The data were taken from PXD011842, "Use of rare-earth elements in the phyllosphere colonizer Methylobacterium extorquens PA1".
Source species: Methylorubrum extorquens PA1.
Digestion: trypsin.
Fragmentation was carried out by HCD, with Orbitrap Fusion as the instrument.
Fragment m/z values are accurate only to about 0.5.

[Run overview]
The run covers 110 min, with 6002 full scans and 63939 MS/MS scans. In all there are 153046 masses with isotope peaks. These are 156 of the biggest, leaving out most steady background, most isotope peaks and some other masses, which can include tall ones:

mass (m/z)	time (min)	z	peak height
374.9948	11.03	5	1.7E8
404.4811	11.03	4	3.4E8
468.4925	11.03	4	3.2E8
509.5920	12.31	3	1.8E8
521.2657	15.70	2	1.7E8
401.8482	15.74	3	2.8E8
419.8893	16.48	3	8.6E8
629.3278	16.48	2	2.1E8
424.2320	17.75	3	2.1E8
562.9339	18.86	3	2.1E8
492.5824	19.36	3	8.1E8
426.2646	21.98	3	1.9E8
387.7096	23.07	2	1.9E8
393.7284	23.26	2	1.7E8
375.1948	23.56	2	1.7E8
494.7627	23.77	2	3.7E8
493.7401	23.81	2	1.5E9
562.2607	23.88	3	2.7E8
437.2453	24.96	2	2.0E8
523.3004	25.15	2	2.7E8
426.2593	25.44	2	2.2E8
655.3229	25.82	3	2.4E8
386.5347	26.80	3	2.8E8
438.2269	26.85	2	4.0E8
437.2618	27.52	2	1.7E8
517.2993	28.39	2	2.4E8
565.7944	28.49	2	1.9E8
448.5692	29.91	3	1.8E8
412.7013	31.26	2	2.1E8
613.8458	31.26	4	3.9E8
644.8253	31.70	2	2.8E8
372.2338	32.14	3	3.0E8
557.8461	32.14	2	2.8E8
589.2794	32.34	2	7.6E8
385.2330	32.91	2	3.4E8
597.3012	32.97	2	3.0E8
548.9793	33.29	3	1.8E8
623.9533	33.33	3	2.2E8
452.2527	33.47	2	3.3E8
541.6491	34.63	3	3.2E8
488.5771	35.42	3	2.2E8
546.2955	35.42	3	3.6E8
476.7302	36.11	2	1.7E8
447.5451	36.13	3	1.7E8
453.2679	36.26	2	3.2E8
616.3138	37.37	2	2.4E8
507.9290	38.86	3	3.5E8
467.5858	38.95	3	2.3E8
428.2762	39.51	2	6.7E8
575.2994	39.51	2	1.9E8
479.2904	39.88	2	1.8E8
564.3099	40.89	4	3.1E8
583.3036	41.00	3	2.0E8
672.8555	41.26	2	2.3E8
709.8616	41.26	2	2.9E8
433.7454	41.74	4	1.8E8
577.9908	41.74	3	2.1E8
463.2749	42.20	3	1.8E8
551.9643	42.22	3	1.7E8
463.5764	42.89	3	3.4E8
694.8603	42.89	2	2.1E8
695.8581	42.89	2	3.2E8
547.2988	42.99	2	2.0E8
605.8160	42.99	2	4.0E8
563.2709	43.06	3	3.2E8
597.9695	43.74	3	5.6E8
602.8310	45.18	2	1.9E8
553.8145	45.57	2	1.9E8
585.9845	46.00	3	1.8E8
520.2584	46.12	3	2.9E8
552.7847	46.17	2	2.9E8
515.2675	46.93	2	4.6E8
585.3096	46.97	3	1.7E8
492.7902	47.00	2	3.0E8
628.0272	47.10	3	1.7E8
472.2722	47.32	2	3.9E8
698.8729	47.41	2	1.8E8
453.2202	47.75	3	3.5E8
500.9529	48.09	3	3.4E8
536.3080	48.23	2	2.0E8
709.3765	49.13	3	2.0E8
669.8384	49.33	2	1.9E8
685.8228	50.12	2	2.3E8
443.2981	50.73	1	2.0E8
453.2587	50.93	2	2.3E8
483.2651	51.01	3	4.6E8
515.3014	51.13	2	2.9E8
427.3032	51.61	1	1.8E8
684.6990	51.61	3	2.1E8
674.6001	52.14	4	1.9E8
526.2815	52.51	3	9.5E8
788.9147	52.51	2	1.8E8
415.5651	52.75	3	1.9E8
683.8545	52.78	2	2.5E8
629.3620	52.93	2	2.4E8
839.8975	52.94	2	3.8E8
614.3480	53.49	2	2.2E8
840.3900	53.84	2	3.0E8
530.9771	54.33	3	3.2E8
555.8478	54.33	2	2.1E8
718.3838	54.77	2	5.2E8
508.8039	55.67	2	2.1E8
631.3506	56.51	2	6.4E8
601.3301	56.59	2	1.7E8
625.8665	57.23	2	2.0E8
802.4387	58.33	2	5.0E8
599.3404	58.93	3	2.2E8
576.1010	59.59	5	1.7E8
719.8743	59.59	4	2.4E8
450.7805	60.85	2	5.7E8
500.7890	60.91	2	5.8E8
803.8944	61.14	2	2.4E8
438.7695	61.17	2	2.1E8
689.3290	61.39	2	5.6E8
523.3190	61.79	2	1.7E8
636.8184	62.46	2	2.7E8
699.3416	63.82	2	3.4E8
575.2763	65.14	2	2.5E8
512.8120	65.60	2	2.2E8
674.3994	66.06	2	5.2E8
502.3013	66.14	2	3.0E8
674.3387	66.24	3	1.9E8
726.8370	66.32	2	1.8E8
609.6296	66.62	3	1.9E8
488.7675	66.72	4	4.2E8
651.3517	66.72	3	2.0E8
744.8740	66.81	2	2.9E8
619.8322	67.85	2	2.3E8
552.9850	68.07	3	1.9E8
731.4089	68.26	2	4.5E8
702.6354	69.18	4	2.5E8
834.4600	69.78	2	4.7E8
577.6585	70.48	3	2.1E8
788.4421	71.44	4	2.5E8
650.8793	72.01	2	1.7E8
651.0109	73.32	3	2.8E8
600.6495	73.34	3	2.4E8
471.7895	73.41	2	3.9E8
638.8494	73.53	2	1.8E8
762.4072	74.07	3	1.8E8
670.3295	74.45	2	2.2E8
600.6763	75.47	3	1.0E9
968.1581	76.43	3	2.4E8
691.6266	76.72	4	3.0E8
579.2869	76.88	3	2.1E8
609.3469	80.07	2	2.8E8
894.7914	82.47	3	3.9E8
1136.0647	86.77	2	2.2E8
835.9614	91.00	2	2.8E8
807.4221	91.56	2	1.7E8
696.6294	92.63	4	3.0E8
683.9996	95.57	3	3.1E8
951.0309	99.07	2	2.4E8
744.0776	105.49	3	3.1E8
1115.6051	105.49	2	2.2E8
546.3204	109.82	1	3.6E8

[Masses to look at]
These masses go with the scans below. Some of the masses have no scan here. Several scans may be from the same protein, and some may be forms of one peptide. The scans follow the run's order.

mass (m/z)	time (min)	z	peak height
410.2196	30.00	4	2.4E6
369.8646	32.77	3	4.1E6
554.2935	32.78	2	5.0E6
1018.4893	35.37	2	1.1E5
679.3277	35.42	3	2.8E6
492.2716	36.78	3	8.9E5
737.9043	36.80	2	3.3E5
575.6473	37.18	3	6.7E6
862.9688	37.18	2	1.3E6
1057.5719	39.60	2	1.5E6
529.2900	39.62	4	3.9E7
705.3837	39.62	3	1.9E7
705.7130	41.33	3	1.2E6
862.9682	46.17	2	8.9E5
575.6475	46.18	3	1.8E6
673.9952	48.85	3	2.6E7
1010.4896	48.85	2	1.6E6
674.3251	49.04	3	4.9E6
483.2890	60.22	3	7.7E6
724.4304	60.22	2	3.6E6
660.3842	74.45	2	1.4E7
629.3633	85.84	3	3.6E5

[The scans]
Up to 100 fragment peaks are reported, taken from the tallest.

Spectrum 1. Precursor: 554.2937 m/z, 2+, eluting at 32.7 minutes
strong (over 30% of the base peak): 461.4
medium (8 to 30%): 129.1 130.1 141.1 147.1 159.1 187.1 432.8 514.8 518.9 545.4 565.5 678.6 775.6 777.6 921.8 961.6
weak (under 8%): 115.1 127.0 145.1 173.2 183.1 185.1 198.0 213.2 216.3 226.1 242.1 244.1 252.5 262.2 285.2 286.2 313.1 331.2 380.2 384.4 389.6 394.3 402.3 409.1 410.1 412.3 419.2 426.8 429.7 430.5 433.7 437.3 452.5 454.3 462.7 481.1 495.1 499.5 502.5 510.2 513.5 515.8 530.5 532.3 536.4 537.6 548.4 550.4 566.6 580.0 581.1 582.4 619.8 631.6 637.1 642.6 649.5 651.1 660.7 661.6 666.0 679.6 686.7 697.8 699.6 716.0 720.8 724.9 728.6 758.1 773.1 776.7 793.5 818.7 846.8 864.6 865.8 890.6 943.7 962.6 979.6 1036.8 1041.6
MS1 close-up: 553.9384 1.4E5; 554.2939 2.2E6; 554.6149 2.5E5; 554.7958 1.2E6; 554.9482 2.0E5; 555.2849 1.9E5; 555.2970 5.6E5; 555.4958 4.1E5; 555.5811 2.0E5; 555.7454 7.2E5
What it could be:
  ADGSVIRFDK	high
Peak assignments: y1-H2O 129.1; y1 147.1; a2 159.1; b2 187.1; a3 216.3; b3-H2O 226.1; y2 262.2; b4 331.2; b5-H2O 412.3; y7 2+ 432.8; y8 2+ 461.4; y9 2+ 518.9; precursor-H2O 2+ 545.4; y4 565.5; y4 M+1 566.6; y5 678.6; y5 M+1 679.6; b7 699.6; y6 777.6; y7 864.6; y7 M+1 865.8; y8 921.8; b9-H2O 943.7; b9 961.6; b9 M+1 962.6

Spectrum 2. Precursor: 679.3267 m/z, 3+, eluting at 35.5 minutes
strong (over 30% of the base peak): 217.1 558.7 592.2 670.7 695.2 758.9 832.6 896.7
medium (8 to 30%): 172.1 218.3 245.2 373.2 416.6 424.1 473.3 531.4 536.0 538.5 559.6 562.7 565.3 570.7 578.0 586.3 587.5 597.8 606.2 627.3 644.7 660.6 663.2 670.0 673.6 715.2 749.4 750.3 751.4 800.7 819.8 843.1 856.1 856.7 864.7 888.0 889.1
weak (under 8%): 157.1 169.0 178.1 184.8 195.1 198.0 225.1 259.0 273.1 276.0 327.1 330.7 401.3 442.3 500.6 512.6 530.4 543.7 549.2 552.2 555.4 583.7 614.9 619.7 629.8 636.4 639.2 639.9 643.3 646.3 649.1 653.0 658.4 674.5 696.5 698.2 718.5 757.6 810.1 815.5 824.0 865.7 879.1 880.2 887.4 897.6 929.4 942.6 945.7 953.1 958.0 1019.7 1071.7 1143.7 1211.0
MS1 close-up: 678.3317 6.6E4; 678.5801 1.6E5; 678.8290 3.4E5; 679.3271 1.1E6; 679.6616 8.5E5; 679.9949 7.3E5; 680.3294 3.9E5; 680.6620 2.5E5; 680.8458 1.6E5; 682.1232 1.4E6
What it could be:
  MIQM(ox)QTNLDVADNSGARR	high
Peak assignments: a2 217.1; b2 245.2; b3 373.2; y4-NH3 442.3; y9 2+ 473.3; y6-NH3 643.3; y12 2+ 644.7; y6 660.6; precursor-H2O 3+ 673.6; y13 2+ 695.2; b6 749.4; y14 2+ 758.9; y15 2+ 832.6; y16 2+ 896.7; y9 945.7; y17 2+ 953.1

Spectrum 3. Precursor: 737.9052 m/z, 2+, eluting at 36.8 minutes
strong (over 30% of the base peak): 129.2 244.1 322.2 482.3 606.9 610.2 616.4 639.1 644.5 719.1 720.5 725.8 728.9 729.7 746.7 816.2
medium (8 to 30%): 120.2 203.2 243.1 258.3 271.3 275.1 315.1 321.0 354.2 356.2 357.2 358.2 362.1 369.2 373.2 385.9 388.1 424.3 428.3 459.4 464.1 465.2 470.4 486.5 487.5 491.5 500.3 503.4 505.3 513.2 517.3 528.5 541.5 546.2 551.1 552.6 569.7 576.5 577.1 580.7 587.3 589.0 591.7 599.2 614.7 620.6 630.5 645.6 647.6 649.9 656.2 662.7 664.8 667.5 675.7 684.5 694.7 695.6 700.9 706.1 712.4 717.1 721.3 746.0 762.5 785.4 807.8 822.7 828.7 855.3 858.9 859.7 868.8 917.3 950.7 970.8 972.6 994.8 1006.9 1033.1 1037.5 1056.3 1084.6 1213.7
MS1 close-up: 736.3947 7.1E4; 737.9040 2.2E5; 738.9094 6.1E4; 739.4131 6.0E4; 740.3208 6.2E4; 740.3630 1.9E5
What it could be:
  FDKNAAVLINNQK	high
Peak assignments: y1-H2O 129.2; y2-NH3 258.3; b3-H2O 373.2; y4 503.4; b4 505.3; b5 576.5; y11 2+ 606.9; y5 616.4; b6-NH3 630.5; b6 647.6; precursor-H2O 2+ 728.9; b7 746.7; y7 828.7; b8 859.7; y9 970.8; b9 972.6; y10 1084.6

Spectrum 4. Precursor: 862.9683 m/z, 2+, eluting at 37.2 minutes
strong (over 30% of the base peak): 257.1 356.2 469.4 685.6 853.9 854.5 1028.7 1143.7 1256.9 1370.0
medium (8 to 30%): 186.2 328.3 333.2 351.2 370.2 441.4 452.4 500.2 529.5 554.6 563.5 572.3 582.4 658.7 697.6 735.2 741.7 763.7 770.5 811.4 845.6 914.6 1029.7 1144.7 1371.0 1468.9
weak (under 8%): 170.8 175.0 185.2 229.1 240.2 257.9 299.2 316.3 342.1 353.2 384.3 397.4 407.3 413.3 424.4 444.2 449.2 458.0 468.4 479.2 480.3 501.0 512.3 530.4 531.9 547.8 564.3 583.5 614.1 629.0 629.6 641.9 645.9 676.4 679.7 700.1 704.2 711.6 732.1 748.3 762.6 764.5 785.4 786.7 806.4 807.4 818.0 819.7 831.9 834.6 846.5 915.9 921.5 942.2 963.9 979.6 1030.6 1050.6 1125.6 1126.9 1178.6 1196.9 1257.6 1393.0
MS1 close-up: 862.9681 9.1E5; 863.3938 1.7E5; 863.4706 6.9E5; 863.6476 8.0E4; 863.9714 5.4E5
What it could be:
  NAAVLINN(deam)QKEPVGTR	medium
  NAAVLIN(deam)NQKEPVGTR	very low
Too few site-determining ions to place the modification firmly.
Peak assignments (first sequence): b2 186.2; b3-NH3 240.2; b3 257.1; y3-NH3 316.3; a4 328.3; y3 333.2; b4 356.2; a5 441.4; b5-NH3 452.4; b5 469.4; y5-NH3 512.3; y5 529.5; y5 M+1 530.4; a6 554.6; y10-H2O 2+ 563.5; y10 2+ 572.3; b6 582.4; b6 M+1 583.5; y11 2+ 629.0; y6 658.7; y12 2+ 685.6; y13 2+ 735.2; y14 2+ 770.5; y7 786.7; b8 811.4; precursor-H2O 2+ 853.9; y8 914.6; b9-H2O 921.5; b10-NH3 1050.6; y10-H2O 1125.6; y10 1143.7; y10 M+1 1144.7; b11 1196.9; y11 1256.9; y12 1370.0; y12 M+1 1371.0; b13 1393.0; y13 1468.9

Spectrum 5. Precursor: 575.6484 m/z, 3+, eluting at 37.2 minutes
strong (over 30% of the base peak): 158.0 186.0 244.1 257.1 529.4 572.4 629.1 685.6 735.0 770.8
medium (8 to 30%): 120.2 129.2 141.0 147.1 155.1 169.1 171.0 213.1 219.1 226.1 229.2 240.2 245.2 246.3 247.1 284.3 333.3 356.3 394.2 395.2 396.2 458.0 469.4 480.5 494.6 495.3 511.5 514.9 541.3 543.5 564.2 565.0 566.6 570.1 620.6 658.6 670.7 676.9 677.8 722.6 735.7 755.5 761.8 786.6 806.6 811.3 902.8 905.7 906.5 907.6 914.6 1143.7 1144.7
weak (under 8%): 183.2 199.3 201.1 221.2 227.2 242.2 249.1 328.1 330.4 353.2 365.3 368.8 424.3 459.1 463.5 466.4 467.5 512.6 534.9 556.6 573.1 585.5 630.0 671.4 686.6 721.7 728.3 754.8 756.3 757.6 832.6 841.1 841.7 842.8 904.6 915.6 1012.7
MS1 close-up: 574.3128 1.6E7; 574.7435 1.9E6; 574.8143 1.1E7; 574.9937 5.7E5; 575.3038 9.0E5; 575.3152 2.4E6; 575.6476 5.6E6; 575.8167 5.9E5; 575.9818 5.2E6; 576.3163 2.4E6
What it could be:
  NAAVLIN(deam)NQKEPVGTR	low
  NAAVLINN(deam)QKEPVGTR	low
  NAAVLINNQ(deam)KEPVGTR	very low
Too few site-determining ions to place the modification firmly.
Peak assignments (first sequence): a2 158.0; b2-NH3 169.1; b2 186.0; a3 229.2; b3 257.1; y3 333.3; b4 356.3; y8 2+ 458.0; b5 469.4; y9 2+ 514.9; y5 529.4; y10 2+ 572.4; y11 2+ 629.1; y12 2+ 685.6; y13 2+ 735.0; y14 2+ 770.8; y7 786.6; b8 811.3; y8 914.6; y8 M+1 915.6; y10 1143.7; y10 M+1 1144.7

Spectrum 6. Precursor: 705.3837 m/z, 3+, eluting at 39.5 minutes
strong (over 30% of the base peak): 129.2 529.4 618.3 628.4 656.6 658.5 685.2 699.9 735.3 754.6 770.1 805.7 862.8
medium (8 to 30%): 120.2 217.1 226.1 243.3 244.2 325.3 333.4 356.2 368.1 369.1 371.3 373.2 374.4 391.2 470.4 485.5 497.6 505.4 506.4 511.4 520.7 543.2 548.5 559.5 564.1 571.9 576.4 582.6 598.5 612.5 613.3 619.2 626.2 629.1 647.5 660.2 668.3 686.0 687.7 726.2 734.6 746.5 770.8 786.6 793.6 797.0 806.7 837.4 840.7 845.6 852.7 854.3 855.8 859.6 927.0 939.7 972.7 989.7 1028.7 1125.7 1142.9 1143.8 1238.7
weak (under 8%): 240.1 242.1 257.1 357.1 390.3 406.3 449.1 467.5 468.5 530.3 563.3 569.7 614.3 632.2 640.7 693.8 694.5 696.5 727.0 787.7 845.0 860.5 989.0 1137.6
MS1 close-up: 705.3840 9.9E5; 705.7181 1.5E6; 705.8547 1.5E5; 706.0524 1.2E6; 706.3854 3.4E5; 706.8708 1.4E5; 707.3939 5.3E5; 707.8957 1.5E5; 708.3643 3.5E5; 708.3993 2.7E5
Relative to scan 3, the neutral mass is about 639.33 Da heavier. Recurring here: that scan's b4, b5, b7, b8 and b9. Moved by the same mass, divided by the ion's charge: scan 3's y11 2+ to 927.0 (y17 2+ here).
What it could be:
  FDKNAAVLINNQKEPVGTR	high
Peak assignments: F immonium 120.2; y3 333.4; b3-H2O 373.2; b4 505.4; y5-H2O 511.4; y5 529.4; y5 M+1 530.3; y10 2+ 571.9; b5 576.4; y17 3+ 618.3; y11 2+ 628.4; b6 or b18 3+ 647.5; y18 3+ or b12-NH3 2+ 656.6; y6 658.5; y12 2+ 685.2; y13 2+ 734.6; b7 746.5; y14 2+ 770.1; y7 786.6; y7 M+1 787.7; b14 2+ 793.6; y15 2+ 805.7; b8 859.6; b8 M+1 860.5; y16 2+ 862.8; y17 2+ 927.0; b9 972.7; y9 1028.7; y10-NH3 1125.7; y11-NH3 1238.7

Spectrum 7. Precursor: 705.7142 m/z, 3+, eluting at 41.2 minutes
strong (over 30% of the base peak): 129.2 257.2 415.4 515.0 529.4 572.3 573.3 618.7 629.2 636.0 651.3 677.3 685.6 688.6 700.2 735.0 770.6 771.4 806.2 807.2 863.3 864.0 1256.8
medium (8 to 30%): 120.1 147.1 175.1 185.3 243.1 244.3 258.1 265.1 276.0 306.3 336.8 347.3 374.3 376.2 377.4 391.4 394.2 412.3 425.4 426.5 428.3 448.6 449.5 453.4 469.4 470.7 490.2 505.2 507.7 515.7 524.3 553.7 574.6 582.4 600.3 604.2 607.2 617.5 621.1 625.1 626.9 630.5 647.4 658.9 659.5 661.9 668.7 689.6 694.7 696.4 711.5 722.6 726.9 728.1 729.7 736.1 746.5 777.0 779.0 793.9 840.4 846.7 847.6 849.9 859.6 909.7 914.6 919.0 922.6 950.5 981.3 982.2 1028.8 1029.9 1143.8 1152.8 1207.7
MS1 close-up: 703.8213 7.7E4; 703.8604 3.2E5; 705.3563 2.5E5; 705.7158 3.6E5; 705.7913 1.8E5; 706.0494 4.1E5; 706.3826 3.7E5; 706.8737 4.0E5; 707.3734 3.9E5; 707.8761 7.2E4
Relative to scan 6, this peptide measures about 0.99 Da heavier. The peaks in common include scan 6's b14 2+, y5, y10 2+, y12 2+, y13 2+, y14 2+, y16 2+ and y17 3+.
What it could be:
  FDKNAAVLIN(deam)NQKEPVGTR	medium
  FDKNAAVLINN(deam)QKEPVGTR	very low
Too few site-determining ions to place the modification firmly.
Peak assignments (first sequence): F immonium 120.1; y1 175.1; y2 276.0; b4 505.2; y9 2+ 515.0; y5 529.4; y10 2+ 572.3; y17 3+ 618.7; y11 2+ 629.2; b6 647.4; y12 2+ 685.6; b13 2+ 729.7; y13 2+ 735.0; b7 746.5; y14 2+ 770.6; b14 2+ 793.9; y15 2+ 806.2; b8 859.6; y16 2+ 863.3; y8 914.6; y11 1256.8

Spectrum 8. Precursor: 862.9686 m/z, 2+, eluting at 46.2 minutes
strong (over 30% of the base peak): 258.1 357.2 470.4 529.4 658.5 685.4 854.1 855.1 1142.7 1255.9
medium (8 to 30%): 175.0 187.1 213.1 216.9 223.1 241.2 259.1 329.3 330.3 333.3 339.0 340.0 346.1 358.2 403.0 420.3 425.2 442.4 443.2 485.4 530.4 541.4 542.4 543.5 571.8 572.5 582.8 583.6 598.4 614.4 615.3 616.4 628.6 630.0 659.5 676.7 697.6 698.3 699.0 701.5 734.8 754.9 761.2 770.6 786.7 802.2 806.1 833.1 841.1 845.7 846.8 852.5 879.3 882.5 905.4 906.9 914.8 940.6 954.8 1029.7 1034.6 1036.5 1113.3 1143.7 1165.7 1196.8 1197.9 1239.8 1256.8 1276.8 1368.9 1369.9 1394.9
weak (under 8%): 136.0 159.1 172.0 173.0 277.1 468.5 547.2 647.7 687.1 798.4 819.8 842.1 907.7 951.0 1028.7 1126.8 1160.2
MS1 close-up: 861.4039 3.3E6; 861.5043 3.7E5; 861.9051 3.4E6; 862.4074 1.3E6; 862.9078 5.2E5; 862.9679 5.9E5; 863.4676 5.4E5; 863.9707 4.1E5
Against scan 6, the neutral mass is about 389.21 Da lighter. The peaks in common include scan 6's y3, y5, y6, y7, y9 and y11 2+. Shifted by that mass: that scan's b5 to 187.1 (b2 here), b7 to 357.2 (b4 here), b8 to 470.4 (b5 here), b9 to 583.6 (b6 here).
What it could be:
  N(deam)AAVLINNQKEPVGTR	fairly high
Peak assignments: a2 159.1; b2 187.1; b3-NH3 241.2; b3 258.1; a4 329.3; y3 333.3; b4 357.2; b4 M+1 358.2; a5 442.4; b5 470.4; y5 529.4; y5 M+1 530.4; b6 583.6; y11 2+ 628.6; b12 2+ 647.7; y6 658.5; y6 M+1 659.5; b7 697.6; y7 786.7; precursor-H2O 2+ 854.1; y9 1028.7; y10 1142.7; y10 M+1 1143.7; b11 1196.8; y11 1255.9; y11 M+1 1256.8; b12-NH3 1276.8; y12 1368.9

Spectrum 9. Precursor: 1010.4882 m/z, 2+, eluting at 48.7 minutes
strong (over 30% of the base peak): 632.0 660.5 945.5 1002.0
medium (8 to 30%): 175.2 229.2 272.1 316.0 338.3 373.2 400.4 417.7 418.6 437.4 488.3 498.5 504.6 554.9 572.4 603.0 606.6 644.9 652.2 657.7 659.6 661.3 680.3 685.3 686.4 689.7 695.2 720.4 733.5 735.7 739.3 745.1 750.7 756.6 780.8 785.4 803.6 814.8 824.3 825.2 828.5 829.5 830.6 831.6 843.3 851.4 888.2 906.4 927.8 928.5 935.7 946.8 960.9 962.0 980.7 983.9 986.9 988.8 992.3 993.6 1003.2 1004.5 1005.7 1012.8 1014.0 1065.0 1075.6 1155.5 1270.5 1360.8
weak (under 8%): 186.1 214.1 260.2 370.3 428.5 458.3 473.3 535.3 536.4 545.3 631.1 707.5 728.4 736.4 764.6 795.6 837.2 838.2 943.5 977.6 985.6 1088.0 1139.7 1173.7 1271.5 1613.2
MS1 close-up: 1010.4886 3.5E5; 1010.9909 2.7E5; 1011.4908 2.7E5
Relative to scan 2, this peptide measures about 16.00 Da lighter. The peaks in common include that scan's b3, y6, y9, y9 2+ and y13 2+. Moved by the same mass: that scan's b6 to 733.5.
What it could be:
  MIQMQTNLDVADNSGARR	high
Peak assignments: y1 175.2; b3 373.2; y9 2+ 473.3; b5 632.0; y6 660.5; y6 M+1 661.3; y13 2+ 695.2; b6 733.5; y8-H2O 828.5; b7-H2O or y8-NH3 829.5; b8-NH3 943.5; y9 945.5; precursor-H2O 2+ 1002.0; b9 1075.6; y11 1173.7; b12 1360.8

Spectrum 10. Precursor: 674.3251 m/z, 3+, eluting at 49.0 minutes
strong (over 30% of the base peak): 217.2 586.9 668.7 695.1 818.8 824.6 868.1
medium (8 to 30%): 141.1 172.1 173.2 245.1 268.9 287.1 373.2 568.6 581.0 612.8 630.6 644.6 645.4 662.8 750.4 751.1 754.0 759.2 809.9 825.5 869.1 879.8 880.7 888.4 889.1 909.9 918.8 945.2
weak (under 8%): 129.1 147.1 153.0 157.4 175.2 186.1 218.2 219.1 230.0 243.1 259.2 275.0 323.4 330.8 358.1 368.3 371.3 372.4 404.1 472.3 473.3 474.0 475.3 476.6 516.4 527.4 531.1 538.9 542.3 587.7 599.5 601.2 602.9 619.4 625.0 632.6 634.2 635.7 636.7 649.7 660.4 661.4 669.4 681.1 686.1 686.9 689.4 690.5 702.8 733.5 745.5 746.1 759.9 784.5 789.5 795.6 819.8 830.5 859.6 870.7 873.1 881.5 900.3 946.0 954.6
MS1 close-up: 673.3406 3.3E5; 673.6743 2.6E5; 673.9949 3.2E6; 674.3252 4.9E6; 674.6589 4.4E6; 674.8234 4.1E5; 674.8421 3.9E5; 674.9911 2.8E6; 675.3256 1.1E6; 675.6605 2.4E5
What it could be:
  MIQMQTNLDVADN(deam)SGARR	low
  MIQMQTN(deam)LDVADNSGARR	very low
  MIQMQ(deam)TNLDVADNSGARR	very low
Too few site-determining ions to place the modification firmly.
Peak assignments (first sequence): y1 175.2; a2 217.2; b2 245.1; b3 373.2; precursor-H2O 3+ 668.7; y13 2+ 695.1; y14-H2O 2+ 750.4; y14 2+ or y7-NH3 759.2; y15 2+ 824.6; y16 2+ 889.1

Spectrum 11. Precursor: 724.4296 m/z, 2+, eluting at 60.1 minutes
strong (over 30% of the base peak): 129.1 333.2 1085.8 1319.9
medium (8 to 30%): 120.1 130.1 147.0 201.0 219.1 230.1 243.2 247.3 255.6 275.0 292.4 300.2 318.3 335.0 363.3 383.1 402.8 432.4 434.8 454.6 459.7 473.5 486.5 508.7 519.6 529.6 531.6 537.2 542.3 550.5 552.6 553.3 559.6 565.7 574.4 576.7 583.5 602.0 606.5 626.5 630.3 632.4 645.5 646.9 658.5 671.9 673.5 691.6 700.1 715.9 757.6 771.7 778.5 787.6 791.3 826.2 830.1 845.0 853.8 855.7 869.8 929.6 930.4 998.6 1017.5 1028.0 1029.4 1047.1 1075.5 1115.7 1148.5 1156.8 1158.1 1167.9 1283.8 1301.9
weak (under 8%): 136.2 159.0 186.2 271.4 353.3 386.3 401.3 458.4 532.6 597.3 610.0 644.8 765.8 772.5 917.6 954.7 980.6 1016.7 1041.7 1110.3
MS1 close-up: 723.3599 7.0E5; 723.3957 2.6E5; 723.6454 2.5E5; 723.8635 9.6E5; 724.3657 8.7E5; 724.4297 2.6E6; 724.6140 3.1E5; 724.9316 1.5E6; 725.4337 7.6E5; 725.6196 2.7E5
What it could be:
  KYAGVGDIIVVSVK	high
Peak assignments: y1-H2O 129.1; Y immonium 136.2; b2 292.4; y3 333.2; b3 363.3; y4 432.4; b5 519.6; y5 531.6; y5 M+1 532.6; y6-H2O 626.5; y6 644.8; b7-H2O 673.5; b7 691.6; y7 757.6; b8-NH3 787.6; b9 917.6; y9 929.6; y9 M+1 930.4; b10-H2O 998.6; b10 1016.7; y11 1085.8; b11 1115.7; y12 1156.8; b13-H2O 1283.8; b13 1301.9; y13 1319.9

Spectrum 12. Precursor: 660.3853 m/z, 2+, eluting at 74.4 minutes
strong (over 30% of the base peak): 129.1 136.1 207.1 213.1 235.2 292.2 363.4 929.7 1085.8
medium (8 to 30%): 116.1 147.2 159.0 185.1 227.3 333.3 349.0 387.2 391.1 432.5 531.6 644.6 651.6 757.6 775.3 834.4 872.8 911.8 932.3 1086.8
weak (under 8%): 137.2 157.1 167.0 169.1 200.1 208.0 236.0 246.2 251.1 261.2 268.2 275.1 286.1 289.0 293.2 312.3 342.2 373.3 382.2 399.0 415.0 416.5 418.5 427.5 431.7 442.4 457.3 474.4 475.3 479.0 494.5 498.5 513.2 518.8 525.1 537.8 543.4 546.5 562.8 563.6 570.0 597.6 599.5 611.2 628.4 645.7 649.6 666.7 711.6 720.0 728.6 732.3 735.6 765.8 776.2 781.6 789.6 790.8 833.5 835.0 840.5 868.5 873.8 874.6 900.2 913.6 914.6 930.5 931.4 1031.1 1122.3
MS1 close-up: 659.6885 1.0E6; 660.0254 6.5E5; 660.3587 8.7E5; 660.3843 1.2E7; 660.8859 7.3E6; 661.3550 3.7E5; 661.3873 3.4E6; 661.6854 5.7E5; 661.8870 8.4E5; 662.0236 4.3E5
Against scan 11, this peptide measures about 128.09 Da lighter. Shared peaks include that scan's y3, y4, y5, y6, y7, y9 and y11. Shifted by that mass: scan 11's b3 to 235.2 (b2 here), b5 to 391.1 (b4 here), b9 to 789.6 (b8 here).
What it could be:
  YAGVGDIIVVSVK	high
Peak assignments: y1-H2O 129.1; y1 147.2; a2 207.1; b2 235.2; y2 246.2; b3 292.2; y3 333.3; a4 363.4; b4-H2O 373.3; b4 391.1; y4 432.5; y5 531.6; y6 644.6; y6 M+1 645.7; precursor-H2O 2+ 651.6; y7 757.6; b8 789.6; y8 872.8; y8 M+1 873.8; y9-H2O 911.8; y9 929.7; y11 1085.8; y11 M+1 1086.8

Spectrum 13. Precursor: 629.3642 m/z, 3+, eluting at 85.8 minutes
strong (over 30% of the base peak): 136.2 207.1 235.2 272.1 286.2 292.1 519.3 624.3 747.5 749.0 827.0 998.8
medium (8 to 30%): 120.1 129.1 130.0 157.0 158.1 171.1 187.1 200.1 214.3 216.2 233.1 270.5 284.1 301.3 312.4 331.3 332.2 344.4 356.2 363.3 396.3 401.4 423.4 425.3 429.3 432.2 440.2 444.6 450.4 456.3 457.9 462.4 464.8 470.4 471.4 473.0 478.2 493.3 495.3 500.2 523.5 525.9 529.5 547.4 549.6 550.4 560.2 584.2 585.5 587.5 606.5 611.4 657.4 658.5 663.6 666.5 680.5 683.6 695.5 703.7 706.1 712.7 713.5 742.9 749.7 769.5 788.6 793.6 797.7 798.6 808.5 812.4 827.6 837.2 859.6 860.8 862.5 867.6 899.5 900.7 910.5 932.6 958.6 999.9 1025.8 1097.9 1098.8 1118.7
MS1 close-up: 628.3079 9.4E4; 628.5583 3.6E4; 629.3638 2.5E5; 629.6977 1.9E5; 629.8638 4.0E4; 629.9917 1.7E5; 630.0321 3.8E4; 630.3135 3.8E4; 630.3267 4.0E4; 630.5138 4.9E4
Compared with scan 12, this peptide measures about 566.31 Da heavier. The peaks in common include scan 12's b2 and b3. Moved by the same mass: that scan's y2 to 812.4 (y7 here), y3 to 899.5 (y8 here), y4 to 998.8 (y9 here).
What it could be:
  YAGVGDIIVVSVKEAIPR	high
Peak assignments: Y immonium 136.2; a2 207.1; b2 235.2; y2 272.1; b3 292.1; y4 456.3; y10 2+ 549.6; y5 585.5; b12 2+ 587.5; y6-H2O 695.5; y7 812.4; y16 2+ 827.0; y8 899.5; y8 M+1 900.7; y9 998.8; y9 M+1 999.9

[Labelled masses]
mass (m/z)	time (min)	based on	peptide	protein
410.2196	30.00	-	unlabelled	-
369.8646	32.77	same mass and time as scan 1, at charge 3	ADGSVIRFDK	rplN
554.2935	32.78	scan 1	ADGSVIRFDK	rplN
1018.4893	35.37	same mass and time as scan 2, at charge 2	MIQM(ox)QTNLDVADNSGARR	rplN
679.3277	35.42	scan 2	MIQM(ox)QTNLDVADNSGARR	rplN
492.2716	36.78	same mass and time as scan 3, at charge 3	FDKNAAVLINNQK	rplN
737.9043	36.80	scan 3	FDKNAAVLINNQK	rplN
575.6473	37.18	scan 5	NAAVLIN(deam)NQKEPVGTR (site uncertain)	rplN
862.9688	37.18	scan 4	NAAVLINN(deam)QKEPVGTR (site uncertain)	rplN
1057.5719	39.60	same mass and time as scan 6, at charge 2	FDKNAAVLINNQKEPVGTR	rplN
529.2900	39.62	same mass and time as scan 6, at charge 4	FDKNAAVLINNQKEPVGTR	rplN
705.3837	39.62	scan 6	FDKNAAVLINNQKEPVGTR	rplN
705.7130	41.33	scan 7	FDKNAAVLIN(deam)NQKEPVGTR (site uncertain)	rplN
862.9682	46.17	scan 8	N(deam)AAVLINNQKEPVGTR	rplN
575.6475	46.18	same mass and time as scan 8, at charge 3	N(deam)AAVLINNQKEPVGTR	rplN
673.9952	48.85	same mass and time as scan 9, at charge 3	MIQMQTNLDVADNSGARR	rplN
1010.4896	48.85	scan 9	MIQMQTNLDVADNSGARR	rplN
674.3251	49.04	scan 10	MIQMQTNLDVADN(deam)SGARR (only a guess)	rplN, if the peptide is right
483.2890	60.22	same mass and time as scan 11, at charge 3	KYAGVGDIIVVSVK	rplN
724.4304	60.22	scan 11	KYAGVGDIIVVSVK	rplN
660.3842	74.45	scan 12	YAGVGDIIVVSVK	rplN
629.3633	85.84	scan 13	YAGVGDIIVVSVKEAIPR	rplN

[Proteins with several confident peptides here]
- Scans 1, 2, 3, 4, 5, 6, 7, 8, 9, 11, 12 and 13: 8 peptides of Large ribosomal subunit protein uL14 (rplN, A9W4T0, Methylorubrum extorquens). These scans cover residues 1-18, 31-49 and 72-97 of its 122 residues. Scan 10 may belong here too.